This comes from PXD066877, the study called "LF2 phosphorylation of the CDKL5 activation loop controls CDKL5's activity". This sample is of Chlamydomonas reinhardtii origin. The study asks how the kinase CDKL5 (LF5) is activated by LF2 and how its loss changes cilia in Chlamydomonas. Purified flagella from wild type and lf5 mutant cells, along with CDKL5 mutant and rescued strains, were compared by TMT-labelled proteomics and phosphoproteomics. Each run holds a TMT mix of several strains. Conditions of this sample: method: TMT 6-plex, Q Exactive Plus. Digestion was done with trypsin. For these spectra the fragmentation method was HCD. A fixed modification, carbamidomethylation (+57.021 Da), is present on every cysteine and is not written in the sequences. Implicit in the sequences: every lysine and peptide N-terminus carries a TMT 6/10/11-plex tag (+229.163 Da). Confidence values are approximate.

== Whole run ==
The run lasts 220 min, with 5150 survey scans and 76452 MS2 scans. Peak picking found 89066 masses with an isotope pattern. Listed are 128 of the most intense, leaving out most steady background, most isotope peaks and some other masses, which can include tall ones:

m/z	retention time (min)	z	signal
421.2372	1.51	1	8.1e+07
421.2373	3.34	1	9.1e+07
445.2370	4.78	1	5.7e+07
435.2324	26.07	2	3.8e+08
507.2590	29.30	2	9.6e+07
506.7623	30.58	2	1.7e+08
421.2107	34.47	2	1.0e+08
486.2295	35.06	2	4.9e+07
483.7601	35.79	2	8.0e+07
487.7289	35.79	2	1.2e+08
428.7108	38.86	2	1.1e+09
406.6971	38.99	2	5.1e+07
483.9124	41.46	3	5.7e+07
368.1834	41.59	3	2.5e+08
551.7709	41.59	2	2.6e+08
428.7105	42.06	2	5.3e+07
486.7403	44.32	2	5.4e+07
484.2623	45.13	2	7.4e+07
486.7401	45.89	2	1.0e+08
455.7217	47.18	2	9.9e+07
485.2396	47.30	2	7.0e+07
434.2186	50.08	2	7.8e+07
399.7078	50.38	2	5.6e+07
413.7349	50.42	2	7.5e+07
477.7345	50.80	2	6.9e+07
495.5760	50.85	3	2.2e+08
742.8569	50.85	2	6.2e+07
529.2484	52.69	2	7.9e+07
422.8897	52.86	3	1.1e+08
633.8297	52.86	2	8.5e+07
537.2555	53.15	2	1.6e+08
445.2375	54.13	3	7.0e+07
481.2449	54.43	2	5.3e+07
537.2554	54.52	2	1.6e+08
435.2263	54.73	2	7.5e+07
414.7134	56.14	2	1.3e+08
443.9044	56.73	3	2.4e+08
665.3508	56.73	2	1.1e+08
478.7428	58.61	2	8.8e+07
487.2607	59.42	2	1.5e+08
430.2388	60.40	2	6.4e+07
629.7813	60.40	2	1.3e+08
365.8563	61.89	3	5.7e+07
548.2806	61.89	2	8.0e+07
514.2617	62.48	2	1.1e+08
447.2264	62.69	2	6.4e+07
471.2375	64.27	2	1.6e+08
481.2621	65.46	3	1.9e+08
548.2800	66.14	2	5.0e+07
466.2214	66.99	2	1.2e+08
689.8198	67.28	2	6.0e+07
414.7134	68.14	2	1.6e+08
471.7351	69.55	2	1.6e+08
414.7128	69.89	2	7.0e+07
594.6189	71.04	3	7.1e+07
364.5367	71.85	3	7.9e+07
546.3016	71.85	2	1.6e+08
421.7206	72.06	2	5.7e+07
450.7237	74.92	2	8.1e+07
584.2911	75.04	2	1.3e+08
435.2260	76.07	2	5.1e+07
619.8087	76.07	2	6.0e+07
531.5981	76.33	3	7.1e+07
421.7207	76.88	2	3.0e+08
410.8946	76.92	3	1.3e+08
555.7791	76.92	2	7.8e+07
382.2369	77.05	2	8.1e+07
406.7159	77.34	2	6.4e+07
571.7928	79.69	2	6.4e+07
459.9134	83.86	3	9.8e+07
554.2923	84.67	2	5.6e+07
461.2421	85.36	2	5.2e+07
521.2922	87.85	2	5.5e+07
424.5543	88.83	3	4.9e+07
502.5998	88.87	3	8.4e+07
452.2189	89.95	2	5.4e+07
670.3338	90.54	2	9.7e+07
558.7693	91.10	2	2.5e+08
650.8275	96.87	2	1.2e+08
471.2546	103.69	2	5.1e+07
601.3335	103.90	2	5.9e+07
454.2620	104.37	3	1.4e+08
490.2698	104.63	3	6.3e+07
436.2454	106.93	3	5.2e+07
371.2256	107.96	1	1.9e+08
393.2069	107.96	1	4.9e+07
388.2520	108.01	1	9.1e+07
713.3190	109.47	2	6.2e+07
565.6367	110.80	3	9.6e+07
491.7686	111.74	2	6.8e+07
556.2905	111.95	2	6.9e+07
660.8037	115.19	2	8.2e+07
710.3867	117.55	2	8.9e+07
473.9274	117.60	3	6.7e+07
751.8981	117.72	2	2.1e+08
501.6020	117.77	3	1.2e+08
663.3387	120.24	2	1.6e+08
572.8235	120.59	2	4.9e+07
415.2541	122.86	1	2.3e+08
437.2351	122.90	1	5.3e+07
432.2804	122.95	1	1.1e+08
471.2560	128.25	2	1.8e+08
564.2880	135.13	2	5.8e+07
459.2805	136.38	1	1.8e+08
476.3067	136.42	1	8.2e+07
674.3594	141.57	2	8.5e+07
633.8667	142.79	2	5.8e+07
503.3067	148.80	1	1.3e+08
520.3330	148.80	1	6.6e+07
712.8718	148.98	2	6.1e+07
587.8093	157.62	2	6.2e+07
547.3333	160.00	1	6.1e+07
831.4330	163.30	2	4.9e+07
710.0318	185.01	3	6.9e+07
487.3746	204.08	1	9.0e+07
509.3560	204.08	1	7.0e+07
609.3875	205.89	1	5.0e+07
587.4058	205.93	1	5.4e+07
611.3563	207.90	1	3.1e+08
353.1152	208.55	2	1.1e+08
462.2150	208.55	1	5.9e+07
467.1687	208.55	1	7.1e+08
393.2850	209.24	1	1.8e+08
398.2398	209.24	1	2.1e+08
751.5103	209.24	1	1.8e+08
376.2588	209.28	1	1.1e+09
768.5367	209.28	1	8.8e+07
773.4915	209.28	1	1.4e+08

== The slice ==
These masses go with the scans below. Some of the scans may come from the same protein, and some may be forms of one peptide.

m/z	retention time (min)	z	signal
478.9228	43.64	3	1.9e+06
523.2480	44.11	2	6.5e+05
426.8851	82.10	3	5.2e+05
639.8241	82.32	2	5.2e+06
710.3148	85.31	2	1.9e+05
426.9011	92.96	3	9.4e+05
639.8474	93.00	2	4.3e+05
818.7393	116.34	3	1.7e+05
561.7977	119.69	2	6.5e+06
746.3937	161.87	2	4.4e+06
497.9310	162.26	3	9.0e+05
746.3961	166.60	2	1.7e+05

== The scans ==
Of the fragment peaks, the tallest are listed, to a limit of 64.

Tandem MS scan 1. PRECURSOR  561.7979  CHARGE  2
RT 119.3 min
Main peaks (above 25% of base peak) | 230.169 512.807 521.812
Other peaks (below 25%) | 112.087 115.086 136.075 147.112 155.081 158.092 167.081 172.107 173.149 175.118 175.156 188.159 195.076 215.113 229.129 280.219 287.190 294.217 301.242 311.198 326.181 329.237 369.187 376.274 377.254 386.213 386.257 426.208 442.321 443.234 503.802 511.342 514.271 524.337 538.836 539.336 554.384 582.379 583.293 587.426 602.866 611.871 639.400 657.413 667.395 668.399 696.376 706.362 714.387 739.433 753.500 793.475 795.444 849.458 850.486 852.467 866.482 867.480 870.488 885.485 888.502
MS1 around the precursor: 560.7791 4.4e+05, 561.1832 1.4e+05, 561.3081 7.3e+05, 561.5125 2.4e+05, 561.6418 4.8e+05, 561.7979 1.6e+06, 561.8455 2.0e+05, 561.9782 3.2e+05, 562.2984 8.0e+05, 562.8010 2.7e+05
Ion assignments:
175.118 y1
386.213 y4
443.234 y5
514.271 y6
329.237 b1
442.321 b2
158.092 y1-NH3
215.113 y2-NH3
369.187 y4-NH3
426.208 y5-NH3
583.293 y7-H3PO4
696.376 y8-H3PO4
511.342 b3-H3PO4
582.379 b4-H3PO4
639.400 b5-H3PO4
793.475 b7-H3PO4
301.242 a1
512.807 parent-H3PO4++
155.081 int. GP
112.087 immonium R-NH3
230.169 whole tag
Proposed peptide: VLS(ph)AGPGGR
Posterior probability: 0.99

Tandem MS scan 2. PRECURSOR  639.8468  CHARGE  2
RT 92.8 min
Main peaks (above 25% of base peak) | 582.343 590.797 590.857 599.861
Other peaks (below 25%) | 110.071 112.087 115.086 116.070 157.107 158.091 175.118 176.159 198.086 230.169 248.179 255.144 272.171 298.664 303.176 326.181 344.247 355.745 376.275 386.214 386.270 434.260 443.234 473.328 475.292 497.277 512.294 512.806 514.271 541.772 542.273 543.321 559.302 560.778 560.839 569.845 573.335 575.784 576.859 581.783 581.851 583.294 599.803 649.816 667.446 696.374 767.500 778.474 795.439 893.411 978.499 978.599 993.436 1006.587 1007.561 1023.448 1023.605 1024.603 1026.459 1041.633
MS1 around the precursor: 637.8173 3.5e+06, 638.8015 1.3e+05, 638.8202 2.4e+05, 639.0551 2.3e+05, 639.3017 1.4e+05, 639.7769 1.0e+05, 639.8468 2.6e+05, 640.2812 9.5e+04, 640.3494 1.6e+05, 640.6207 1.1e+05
Compared with scan 1, the neutral mass is about 156.10 Da heavier. Recurring here: that scan's y1, y4, y5 and y6.
Ion assignments:
175.118 y1
386.214 y4
443.234 y5
514.271 y6
386.270 b1
157.107 y1-H2O
158.091 y1-NH3
583.294 y7-H3PO4
696.374 y8-H3PO4
795.439 y9-H3PO4
667.446 b4-H3PO4
475.292 b8-H3PO4++
1006.587 b9-H3PO4
590.857 parent-H3PO4++
112.087 immonium R-NH3
230.169 whole tag
Proposed peptide: RVLS(ph)AGPGGR
Posterior probability: 0.99

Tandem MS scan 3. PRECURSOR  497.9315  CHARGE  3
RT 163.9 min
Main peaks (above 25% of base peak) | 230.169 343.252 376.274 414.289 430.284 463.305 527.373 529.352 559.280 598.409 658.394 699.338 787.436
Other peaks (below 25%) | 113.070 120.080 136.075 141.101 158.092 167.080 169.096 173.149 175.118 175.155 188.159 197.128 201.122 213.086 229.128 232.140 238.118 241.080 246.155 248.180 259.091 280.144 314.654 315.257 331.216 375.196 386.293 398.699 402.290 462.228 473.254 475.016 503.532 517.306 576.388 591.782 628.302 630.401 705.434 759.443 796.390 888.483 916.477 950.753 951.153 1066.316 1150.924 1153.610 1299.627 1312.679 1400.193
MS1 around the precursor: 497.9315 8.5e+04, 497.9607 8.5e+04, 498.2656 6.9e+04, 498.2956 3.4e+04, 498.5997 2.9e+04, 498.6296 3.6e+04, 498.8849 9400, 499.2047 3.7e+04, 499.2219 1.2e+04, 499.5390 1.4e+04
Ion assignments:
175.118 y1
246.155 y2
375.196 y3
462.228 y4
559.280 y5
280.144 y5++
343.252 b1
414.289 b2
527.373 b3
598.409 b4
158.092 y1-NH3
229.128 y2-NH3
628.302 y6-H3PO4
314.654 y6-H3PO4++
699.338 y7-H3PO4
796.390 y8-H3PO4
398.699 y8-H3PO4++
315.257 a1
386.293 a2
141.101 int. AP-CO
169.096 int. AP
230.169 whole tag
Proposed peptide: LALAPAS(ph)PSEAR
Posterior probability: 0.99
Another precursor seems to contribute: TVVEEELSK (3+, m/z 497.96): y1 376.274, b2 430.284, y2 463.305, b3 529.352, y3 576.388, b4 658.394, y4 705.434, b5 787.436, b6 916.477

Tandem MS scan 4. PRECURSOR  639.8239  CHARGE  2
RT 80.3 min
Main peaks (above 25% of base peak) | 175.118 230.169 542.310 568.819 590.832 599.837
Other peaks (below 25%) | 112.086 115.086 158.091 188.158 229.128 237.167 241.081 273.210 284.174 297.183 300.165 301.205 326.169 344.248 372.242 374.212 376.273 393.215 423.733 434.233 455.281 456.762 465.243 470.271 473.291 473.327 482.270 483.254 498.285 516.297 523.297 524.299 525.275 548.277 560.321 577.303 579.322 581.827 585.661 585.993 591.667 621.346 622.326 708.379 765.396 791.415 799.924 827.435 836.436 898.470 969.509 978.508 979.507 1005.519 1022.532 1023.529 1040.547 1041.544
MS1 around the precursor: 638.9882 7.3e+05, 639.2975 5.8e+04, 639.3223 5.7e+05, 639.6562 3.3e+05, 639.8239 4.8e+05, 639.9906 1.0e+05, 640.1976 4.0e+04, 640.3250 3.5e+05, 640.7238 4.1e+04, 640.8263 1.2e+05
Ion assignments:
175.118 y1
374.212 y4
301.205 b1
372.242 b2
473.291 b3
158.091 y1-NH3
229.128 y2-NH3
300.165 y3-NH3
525.275 y6-NH3
622.326 y7-NH3
708.379 y8-H3PO4
455.281 b3-H2O
273.210 a1
344.248 a2
590.832 parent-H3PO4++
465.243 int. PPAGAA
112.086 immonium R-NH3
230.169 whole tag
Proposed peptide: AATS(ph)PPAGAAR
Posterior probability: 0.98

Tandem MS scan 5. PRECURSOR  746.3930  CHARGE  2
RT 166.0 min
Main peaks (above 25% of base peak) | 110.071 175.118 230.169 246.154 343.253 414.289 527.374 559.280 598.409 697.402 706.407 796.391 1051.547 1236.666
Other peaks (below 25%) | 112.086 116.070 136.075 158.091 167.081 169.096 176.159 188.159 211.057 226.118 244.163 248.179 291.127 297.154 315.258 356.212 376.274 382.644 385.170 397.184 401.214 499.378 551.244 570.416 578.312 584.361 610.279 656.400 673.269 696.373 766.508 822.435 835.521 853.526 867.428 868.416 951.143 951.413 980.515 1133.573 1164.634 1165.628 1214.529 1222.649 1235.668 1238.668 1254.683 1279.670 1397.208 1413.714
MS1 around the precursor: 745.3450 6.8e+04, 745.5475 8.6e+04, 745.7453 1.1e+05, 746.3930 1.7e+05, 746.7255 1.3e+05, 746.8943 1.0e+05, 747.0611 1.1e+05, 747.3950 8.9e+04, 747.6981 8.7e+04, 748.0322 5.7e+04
Same neutral mass as scan 3, at another charge, but 2 min later. The peaks in common include scan 3's b1, b2, b3, b4, y1, y2 and y5.
Ion assignments:
175.118 y1
246.154 y2
559.280 y5
343.253 b1
414.289 b2
527.374 b3
598.409 b4
158.091 y1-NH3
796.391 y8-H3PO4
867.428 y9-H3PO4
980.515 y10-H3PO4
1051.547 y11-H3PO4
835.521 b7-H3PO4
315.258 a1
499.378 a3
570.416 a4
697.402 parent-H3PO4++
169.096 int. AP
385.170 int. PSEA
112.086 immonium R-NH3
230.169 whole tag
Proposed peptide: LALAPAS(ph)PSEAR
Posterior probability: 0.98

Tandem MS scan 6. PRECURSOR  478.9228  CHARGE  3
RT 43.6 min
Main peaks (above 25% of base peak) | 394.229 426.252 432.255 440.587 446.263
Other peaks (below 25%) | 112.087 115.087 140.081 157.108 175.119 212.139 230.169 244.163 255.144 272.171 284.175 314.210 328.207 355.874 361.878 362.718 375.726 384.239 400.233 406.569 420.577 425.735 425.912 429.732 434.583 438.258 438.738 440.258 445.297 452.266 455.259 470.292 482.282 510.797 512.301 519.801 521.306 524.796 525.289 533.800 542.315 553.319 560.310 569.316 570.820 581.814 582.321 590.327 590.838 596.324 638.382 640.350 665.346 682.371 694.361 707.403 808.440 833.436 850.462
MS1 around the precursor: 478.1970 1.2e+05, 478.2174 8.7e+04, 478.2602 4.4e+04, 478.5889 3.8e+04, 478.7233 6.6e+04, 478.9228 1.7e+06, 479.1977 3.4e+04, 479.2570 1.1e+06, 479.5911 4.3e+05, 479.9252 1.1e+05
Ion assignments:
175.119 y1
272.171 y2
542.315 y5
244.163 b2++
328.207 b4++
157.108 y1-H2O
255.144 y2-NH3
525.289 y5-NH3
596.324 y6-NH3
682.371 y7-H3PO4
850.462 y9-H3PO4
425.735 y9-H3PO4++
470.292 b2-NH3
284.175 b3-NH3++
638.382 b4-NH3
362.718 b5-H3PO4++
455.259 b8-H3PO4++
446.263 parent-H3PO4+++
112.087 immonium R-NH3
230.169 whole tag
Proposed peptide: TRPAS(ph)AGGRPR
Posterior probability: 0.99

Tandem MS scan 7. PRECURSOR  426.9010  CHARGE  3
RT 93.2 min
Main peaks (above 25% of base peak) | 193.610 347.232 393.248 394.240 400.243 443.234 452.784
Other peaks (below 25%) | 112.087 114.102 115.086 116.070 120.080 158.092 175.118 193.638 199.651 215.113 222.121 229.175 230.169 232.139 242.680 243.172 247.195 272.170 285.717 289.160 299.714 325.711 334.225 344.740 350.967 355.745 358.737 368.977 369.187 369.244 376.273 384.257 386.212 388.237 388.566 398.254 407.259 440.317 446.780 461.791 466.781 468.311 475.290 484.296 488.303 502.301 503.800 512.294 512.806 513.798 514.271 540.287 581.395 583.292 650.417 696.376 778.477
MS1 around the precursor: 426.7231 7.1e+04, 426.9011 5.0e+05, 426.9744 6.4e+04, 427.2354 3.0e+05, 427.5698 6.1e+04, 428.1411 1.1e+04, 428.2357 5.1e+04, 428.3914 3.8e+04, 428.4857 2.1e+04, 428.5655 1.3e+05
Same neutral mass as scan 2, at another charge and at about the same time. Recurring here: that scan's y1, y4, y5 and y6.
Ion assignments:
175.118 y1
232.139 y2
289.160 y3
386.212 y4
193.610 y4++
443.234 y5
222.121 y5++
514.271 y6
193.638 b1++
243.172 b2++
299.714 b3++
158.092 y1-NH3
215.113 y2-NH3
369.187 y4-NH3
583.292 y7-H3PO4
696.376 y8-H3PO4
468.311 b2-NH3
581.395 b3-NH3
334.225 b4-H3PO4++
398.254 b6-H3PO4++
446.780 b7-H3PO4++
475.290 b8-H3PO4++
503.800 b9-H3PO4++
394.240 parent-H3PO4+++
112.087 immonium R-NH3
230.169 whole tag
Proposed peptide: RVLS(ph)AGPGGR
Posterior probability: 0.99

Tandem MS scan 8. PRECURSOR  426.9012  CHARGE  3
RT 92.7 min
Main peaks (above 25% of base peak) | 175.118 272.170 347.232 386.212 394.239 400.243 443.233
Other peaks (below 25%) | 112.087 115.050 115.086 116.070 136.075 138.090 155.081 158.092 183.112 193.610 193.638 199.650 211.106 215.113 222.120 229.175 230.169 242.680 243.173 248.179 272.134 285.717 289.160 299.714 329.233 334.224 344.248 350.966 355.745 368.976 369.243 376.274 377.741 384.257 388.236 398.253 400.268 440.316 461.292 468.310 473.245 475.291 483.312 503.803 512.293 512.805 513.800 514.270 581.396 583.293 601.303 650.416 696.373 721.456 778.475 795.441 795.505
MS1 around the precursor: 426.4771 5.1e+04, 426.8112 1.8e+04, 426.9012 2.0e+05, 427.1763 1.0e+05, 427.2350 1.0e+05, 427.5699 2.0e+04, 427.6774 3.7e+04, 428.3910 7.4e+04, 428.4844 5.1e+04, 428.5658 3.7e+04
Same precursor as scan 7. Recurring here: scan 7's b3++, y1, y3, y4, y4++, y5, y5++ and y6.
Ion assignments:
175.118 y1
289.160 y3
386.212 y4
193.610 y4++
443.233 y5
222.120 y5++
514.270 y6
193.638 b1++
243.173 b2++
299.714 b3++
158.092 y1-NH3
215.113 y2-NH3
272.134 y3-NH3
583.293 y7-H3PO4
696.373 y8-H3PO4
795.441 y9-H3PO4
468.310 b2-NH3
581.396 b3-NH3
334.224 b4-H3PO4++
795.505 b6-H3PO4
398.253 b6-H3PO4++
475.291 b8-H3PO4++
503.803 b9-H3PO4++
394.239 parent-H3PO4+++
115.050 int. GG
155.081 int. GP
112.087 immonium R-NH3
230.169 whole tag
Proposed peptide: RVLS(ph)AGPGGR
Posterior probability: 0.99

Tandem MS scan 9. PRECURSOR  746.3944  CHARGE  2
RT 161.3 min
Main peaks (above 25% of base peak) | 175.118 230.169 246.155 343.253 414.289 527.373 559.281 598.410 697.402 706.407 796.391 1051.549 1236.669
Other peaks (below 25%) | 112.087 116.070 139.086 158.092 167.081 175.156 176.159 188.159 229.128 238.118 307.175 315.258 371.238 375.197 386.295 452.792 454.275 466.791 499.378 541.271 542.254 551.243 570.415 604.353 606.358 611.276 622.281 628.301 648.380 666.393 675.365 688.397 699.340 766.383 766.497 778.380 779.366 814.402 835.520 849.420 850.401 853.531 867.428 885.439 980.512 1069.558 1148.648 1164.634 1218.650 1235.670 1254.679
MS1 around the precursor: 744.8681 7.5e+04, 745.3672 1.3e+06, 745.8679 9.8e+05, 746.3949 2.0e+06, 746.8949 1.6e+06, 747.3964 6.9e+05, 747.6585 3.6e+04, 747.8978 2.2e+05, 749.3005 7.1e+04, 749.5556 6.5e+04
The same neutral mass as scan 3, at another charge, but 3 min earlier. The peaks in common include that scan's b1, b2, b3, b4, y1, y2, y3 and y5.
Ion assignments:
175.118 y1
246.155 y2
375.197 y3
559.281 y5
343.253 b1
414.289 b2
527.373 b3
598.410 b4
766.497 b6
158.092 y1-NH3
229.128 y2-NH3
541.271 y5-H2O
542.254 y5-NH3
628.301 y6-H3PO4
699.340 y7-H3PO4
796.391 y8-H3PO4
867.428 y9-H3PO4
980.512 y10-H3PO4
1051.549 y11-H3PO4
835.520 b7-H3PO4
1148.648 b10-H3PO4
315.258 a1
386.295 a2
499.378 a3
570.415 a4
697.402 parent-H3PO4++
112.087 immonium R-NH3
230.169 whole tag
Proposed peptide: LALAPAS(ph)PSEAR
Posterior probability: 0.99

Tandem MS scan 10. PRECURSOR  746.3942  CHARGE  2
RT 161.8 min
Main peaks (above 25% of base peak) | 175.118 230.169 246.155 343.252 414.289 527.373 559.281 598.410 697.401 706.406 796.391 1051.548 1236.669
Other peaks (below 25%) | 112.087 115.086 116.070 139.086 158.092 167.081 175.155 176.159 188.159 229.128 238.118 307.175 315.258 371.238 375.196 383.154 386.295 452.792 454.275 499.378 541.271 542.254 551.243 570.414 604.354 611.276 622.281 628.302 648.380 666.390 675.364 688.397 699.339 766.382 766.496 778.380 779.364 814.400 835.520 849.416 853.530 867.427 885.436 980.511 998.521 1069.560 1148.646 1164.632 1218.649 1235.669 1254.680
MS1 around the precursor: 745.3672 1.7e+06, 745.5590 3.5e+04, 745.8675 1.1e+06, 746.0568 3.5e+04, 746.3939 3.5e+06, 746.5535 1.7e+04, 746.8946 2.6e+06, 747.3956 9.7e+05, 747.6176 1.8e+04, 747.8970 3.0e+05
The same precursor as scan 9. The peaks in common include scan 9's b2, b3, b4, b6, y1, y2, y3 and y5.
Ion assignments:
175.118 y1
246.155 y2
375.196 y3
559.281 y5
343.252 b1
414.289 b2
527.373 b3
598.410 b4
766.496 b6
158.092 y1-NH3
229.128 y2-NH3
541.271 y5-H2O
542.254 y5-NH3
628.302 y6-H3PO4
699.339 y7-H3PO4
796.391 y8-H3PO4
867.427 y9-H3PO4
980.511 y10-H3PO4
1051.548 y11-H3PO4
835.520 b7-H3PO4
1148.646 b10-H3PO4
315.258 a1
386.295 a2
499.378 a3
570.414 a4
697.401 parent-H3PO4++
112.087 immonium R-NH3
230.169 whole tag
Proposed peptide: LALAPAS(ph)PSEAR
Posterior probability: 0.98

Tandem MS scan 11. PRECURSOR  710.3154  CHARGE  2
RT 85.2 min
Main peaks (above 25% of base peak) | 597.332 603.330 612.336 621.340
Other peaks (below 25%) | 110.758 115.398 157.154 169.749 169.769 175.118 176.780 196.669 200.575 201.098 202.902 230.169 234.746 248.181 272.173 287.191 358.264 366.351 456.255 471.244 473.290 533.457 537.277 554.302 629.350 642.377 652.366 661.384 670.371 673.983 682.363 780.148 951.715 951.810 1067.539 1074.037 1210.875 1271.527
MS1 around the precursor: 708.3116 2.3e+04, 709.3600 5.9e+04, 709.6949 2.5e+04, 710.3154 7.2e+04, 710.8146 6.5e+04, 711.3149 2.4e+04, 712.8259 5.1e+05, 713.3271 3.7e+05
Ion assignments: no ion series assigned
Proposed peptide: no reliable match

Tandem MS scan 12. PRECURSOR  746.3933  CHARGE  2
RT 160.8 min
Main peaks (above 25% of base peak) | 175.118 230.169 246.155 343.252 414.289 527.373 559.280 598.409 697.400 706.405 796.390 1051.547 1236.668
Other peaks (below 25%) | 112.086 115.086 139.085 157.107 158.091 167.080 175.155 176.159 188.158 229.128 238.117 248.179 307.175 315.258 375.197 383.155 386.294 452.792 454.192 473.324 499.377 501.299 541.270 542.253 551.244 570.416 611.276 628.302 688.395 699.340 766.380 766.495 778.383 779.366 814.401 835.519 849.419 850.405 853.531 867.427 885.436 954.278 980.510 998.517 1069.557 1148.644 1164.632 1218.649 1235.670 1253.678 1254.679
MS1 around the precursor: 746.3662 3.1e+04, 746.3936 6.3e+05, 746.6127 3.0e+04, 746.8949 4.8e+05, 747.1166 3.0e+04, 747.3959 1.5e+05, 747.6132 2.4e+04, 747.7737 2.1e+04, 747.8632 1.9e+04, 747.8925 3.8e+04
The same precursor as scan 5, but 5 min earlier. The peaks in common include scan 5's b1, b2, b3, b4, y1, y2 and y5.
Ion assignments:
175.118 y1
246.155 y2
375.197 y3
559.280 y5
343.252 b1
414.289 b2
527.373 b3
598.409 b4
766.495 b6
157.107 y1-H2O
158.091 y1-NH3
229.128 y2-NH3
541.270 y5-H2O
542.253 y5-NH3
628.302 y6-H3PO4
699.340 y7-H3PO4
796.390 y8-H3PO4
867.427 y9-H3PO4
980.510 y10-H3PO4
1051.547 y11-H3PO4
835.519 b7-H3PO4
1148.644 b10-H3PO4
315.258 a1
386.294 a2
499.377 a3
570.416 a4
697.400 parent-H3PO4++
112.086 immonium R-NH3
230.169 whole tag
Proposed peptide: LALAPAS(ph)PSEAR
Posterior probability: 0.99

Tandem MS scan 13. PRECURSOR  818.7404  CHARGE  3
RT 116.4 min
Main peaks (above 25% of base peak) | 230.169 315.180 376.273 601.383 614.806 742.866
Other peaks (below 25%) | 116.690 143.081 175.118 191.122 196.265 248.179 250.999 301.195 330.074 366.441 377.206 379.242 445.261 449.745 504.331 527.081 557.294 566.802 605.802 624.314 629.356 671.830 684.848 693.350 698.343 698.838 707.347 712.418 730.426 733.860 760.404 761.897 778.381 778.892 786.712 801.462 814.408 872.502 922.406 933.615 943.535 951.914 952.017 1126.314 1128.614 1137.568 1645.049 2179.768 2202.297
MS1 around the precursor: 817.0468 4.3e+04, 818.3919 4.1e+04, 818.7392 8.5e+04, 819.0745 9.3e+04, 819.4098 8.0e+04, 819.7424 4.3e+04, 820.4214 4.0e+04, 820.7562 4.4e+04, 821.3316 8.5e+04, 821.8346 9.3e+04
Ion assignments:
376.273 y1
504.331 y2
601.383 y3
301.195 y3++
730.426 y4
801.462 y5
872.502 y6
943.535 y7
1128.614 y10
629.356 b3
315.180 b3++
712.418 y4-H2O
449.745 b6-H3PO4++
557.294 b9-H3PO4++
614.806 b10-H3PO4++
671.830 b12-H3PO4++
707.347 b13-H3PO4++
742.866 b14-H3PO4++
778.381 b15-H3PO4++
143.081 int. AA
230.169 whole tag
Proposed peptide: RQDIS(ph)SAGSN(deam)GGAAAAEPQK
Posterior probability: 0.90

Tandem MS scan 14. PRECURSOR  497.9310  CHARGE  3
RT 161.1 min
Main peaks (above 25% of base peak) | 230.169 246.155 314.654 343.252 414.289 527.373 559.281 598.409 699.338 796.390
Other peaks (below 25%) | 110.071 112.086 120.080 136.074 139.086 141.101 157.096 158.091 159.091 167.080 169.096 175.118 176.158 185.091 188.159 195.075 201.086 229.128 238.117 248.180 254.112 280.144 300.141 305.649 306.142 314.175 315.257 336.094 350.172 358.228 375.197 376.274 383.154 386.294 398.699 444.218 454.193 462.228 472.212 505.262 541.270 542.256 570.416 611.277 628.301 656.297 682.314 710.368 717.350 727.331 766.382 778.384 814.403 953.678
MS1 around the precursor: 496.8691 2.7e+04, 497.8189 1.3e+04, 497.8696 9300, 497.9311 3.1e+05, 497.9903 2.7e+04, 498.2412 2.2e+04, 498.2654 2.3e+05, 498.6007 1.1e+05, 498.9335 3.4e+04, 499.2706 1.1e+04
The same neutral mass as scan 5, in a different charge state, but 5 min earlier. The peaks in common include scan 5's b1, b2, b3, b4, y1, y2 and y5.
Ion assignments:
175.118 y1
246.155 y2
375.197 y3
462.228 y4
559.281 y5
280.144 y5++
343.252 b1
414.289 b2
527.373 b3
598.409 b4
158.091 y1-NH3
229.128 y2-NH3
444.218 y4-H2O
541.270 y5-H2O
542.256 y5-NH3
628.301 y6-H3PO4
314.654 y6-H3PO4++
699.338 y7-H3PO4
350.172 y7-H3PO4++
796.390 y8-H3PO4
398.699 y8-H3PO4++
315.257 a1
386.294 a2
570.416 a4
141.101 int. AP-CO
157.096 int. PS-CO
167.080 int. PS-H2O
169.096 int. AP
185.091 int. PS
201.086 int. EA
336.094 int. PAS(ph)
112.086 immonium R-NH3
230.169 whole tag
Proposed peptide: LALAPAS(ph)PSEAR
Posterior probability: 0.99

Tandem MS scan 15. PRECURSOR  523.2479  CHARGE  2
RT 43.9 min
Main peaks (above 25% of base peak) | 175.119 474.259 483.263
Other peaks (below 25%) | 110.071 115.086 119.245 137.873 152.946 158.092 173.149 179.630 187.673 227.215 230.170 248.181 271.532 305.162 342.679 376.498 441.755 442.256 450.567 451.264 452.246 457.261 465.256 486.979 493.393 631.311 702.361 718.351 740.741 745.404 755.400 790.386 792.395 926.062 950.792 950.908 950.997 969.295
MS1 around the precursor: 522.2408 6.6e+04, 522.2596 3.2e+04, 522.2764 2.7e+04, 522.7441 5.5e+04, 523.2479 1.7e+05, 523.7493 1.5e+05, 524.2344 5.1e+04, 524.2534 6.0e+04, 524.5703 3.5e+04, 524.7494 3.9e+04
Ion assignments: no ion series assigned
Proposed peptide: no peptide assigned

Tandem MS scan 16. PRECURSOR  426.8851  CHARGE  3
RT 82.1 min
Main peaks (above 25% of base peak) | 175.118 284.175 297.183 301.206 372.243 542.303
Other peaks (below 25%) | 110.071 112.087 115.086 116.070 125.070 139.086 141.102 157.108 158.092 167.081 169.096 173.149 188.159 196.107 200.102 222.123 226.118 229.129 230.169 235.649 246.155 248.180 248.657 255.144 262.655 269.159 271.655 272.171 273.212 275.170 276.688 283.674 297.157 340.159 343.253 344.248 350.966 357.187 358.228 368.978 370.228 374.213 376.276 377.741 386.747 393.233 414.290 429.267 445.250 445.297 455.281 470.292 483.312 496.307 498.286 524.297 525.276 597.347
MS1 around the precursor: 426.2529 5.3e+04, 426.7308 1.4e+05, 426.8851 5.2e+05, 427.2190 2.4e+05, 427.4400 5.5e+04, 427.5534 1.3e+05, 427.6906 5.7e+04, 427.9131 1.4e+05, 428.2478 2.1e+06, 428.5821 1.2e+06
The same neutral mass as scan 4, at another charge, but 2 min later. Recurring here: scan 4's b1, b2, y1 and y4.
Ion assignments:
175.118 y1
246.155 y2
374.213 y4
445.250 y5
542.303 y6
271.655 y6++
301.206 b1
372.243 b2
157.108 y1-H2O
158.092 y1-NH3
229.129 y2-NH3
357.187 y4-NH3
525.276 y6-NH3
455.281 b3-H2O
273.212 a1
344.248 a2
445.297 a3
200.102 int. AGA
226.118 int. PAG
297.157 int. PAGA
112.087 immonium R-NH3
230.169 whole tag
Proposed peptide: AATS(ph)PPAGAAR
Posterior probability: 0.90
Other contenders: AAT(ph)SPPAGAAR, probability 0.05
The doubt is over which residue is modified.

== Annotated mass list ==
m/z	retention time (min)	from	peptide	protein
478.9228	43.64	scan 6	TRPAS(ph)AGGRPR	Uncharacterized protein (A0A2K3DXR2)
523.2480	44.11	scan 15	no label	-
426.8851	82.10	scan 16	AATS(ph)PPAGAAR (site uncertain)	Protein kinase domain-containing protein (A0A2K3E5X3)
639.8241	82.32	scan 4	AATS(ph)PPAGAAR	Protein kinase domain-containing protein (A0A2K3E5X3)
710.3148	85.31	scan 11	no label	-
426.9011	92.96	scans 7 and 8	RVLS(ph)AGPGGR	Uncharacterized protein (A0A2K3DXR2)
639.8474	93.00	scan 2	RVLS(ph)AGPGGR	Uncharacterized protein (A0A2K3DXR2)
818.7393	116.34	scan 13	RQDIS(ph)SAGSN(deam)GGAAAAEPQK	Uncharacterized protein (A0A2K3DXR2)
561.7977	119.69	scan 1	VLS(ph)AGPGGR	Uncharacterized protein (A0A2K3DXR2)
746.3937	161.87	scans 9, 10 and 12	LALAPAS(ph)PSEAR	Protein kinase domain-containing protein (A0A2K3E5X3)
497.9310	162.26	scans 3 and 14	LALAPAS(ph)PSEAR	Protein kinase domain-containing protein (A0A2K3E5X3)
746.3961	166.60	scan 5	LALAPAS(ph)PSEAR	Protein kinase domain-containing protein (A0A2K3E5X3)

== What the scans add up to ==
- Scans 1, 2, 6, 7, 8 and 13: 4 peptides of Uncharacterized protein (CHLRE_03g180900v5, A0A2K3DXR2). These scans cover residues 25-35, 107-116 and 590-609 of its 646 residues.
- Scans 3, 4, 5, 9, 10, 12, 14 and 16: 2 peptides of Protein kinase domain-containing protein (CHLRE_01g017750v5, A0A2K3E5X3). These scans cover residues 659-669 and 695-706 of its 947 residues.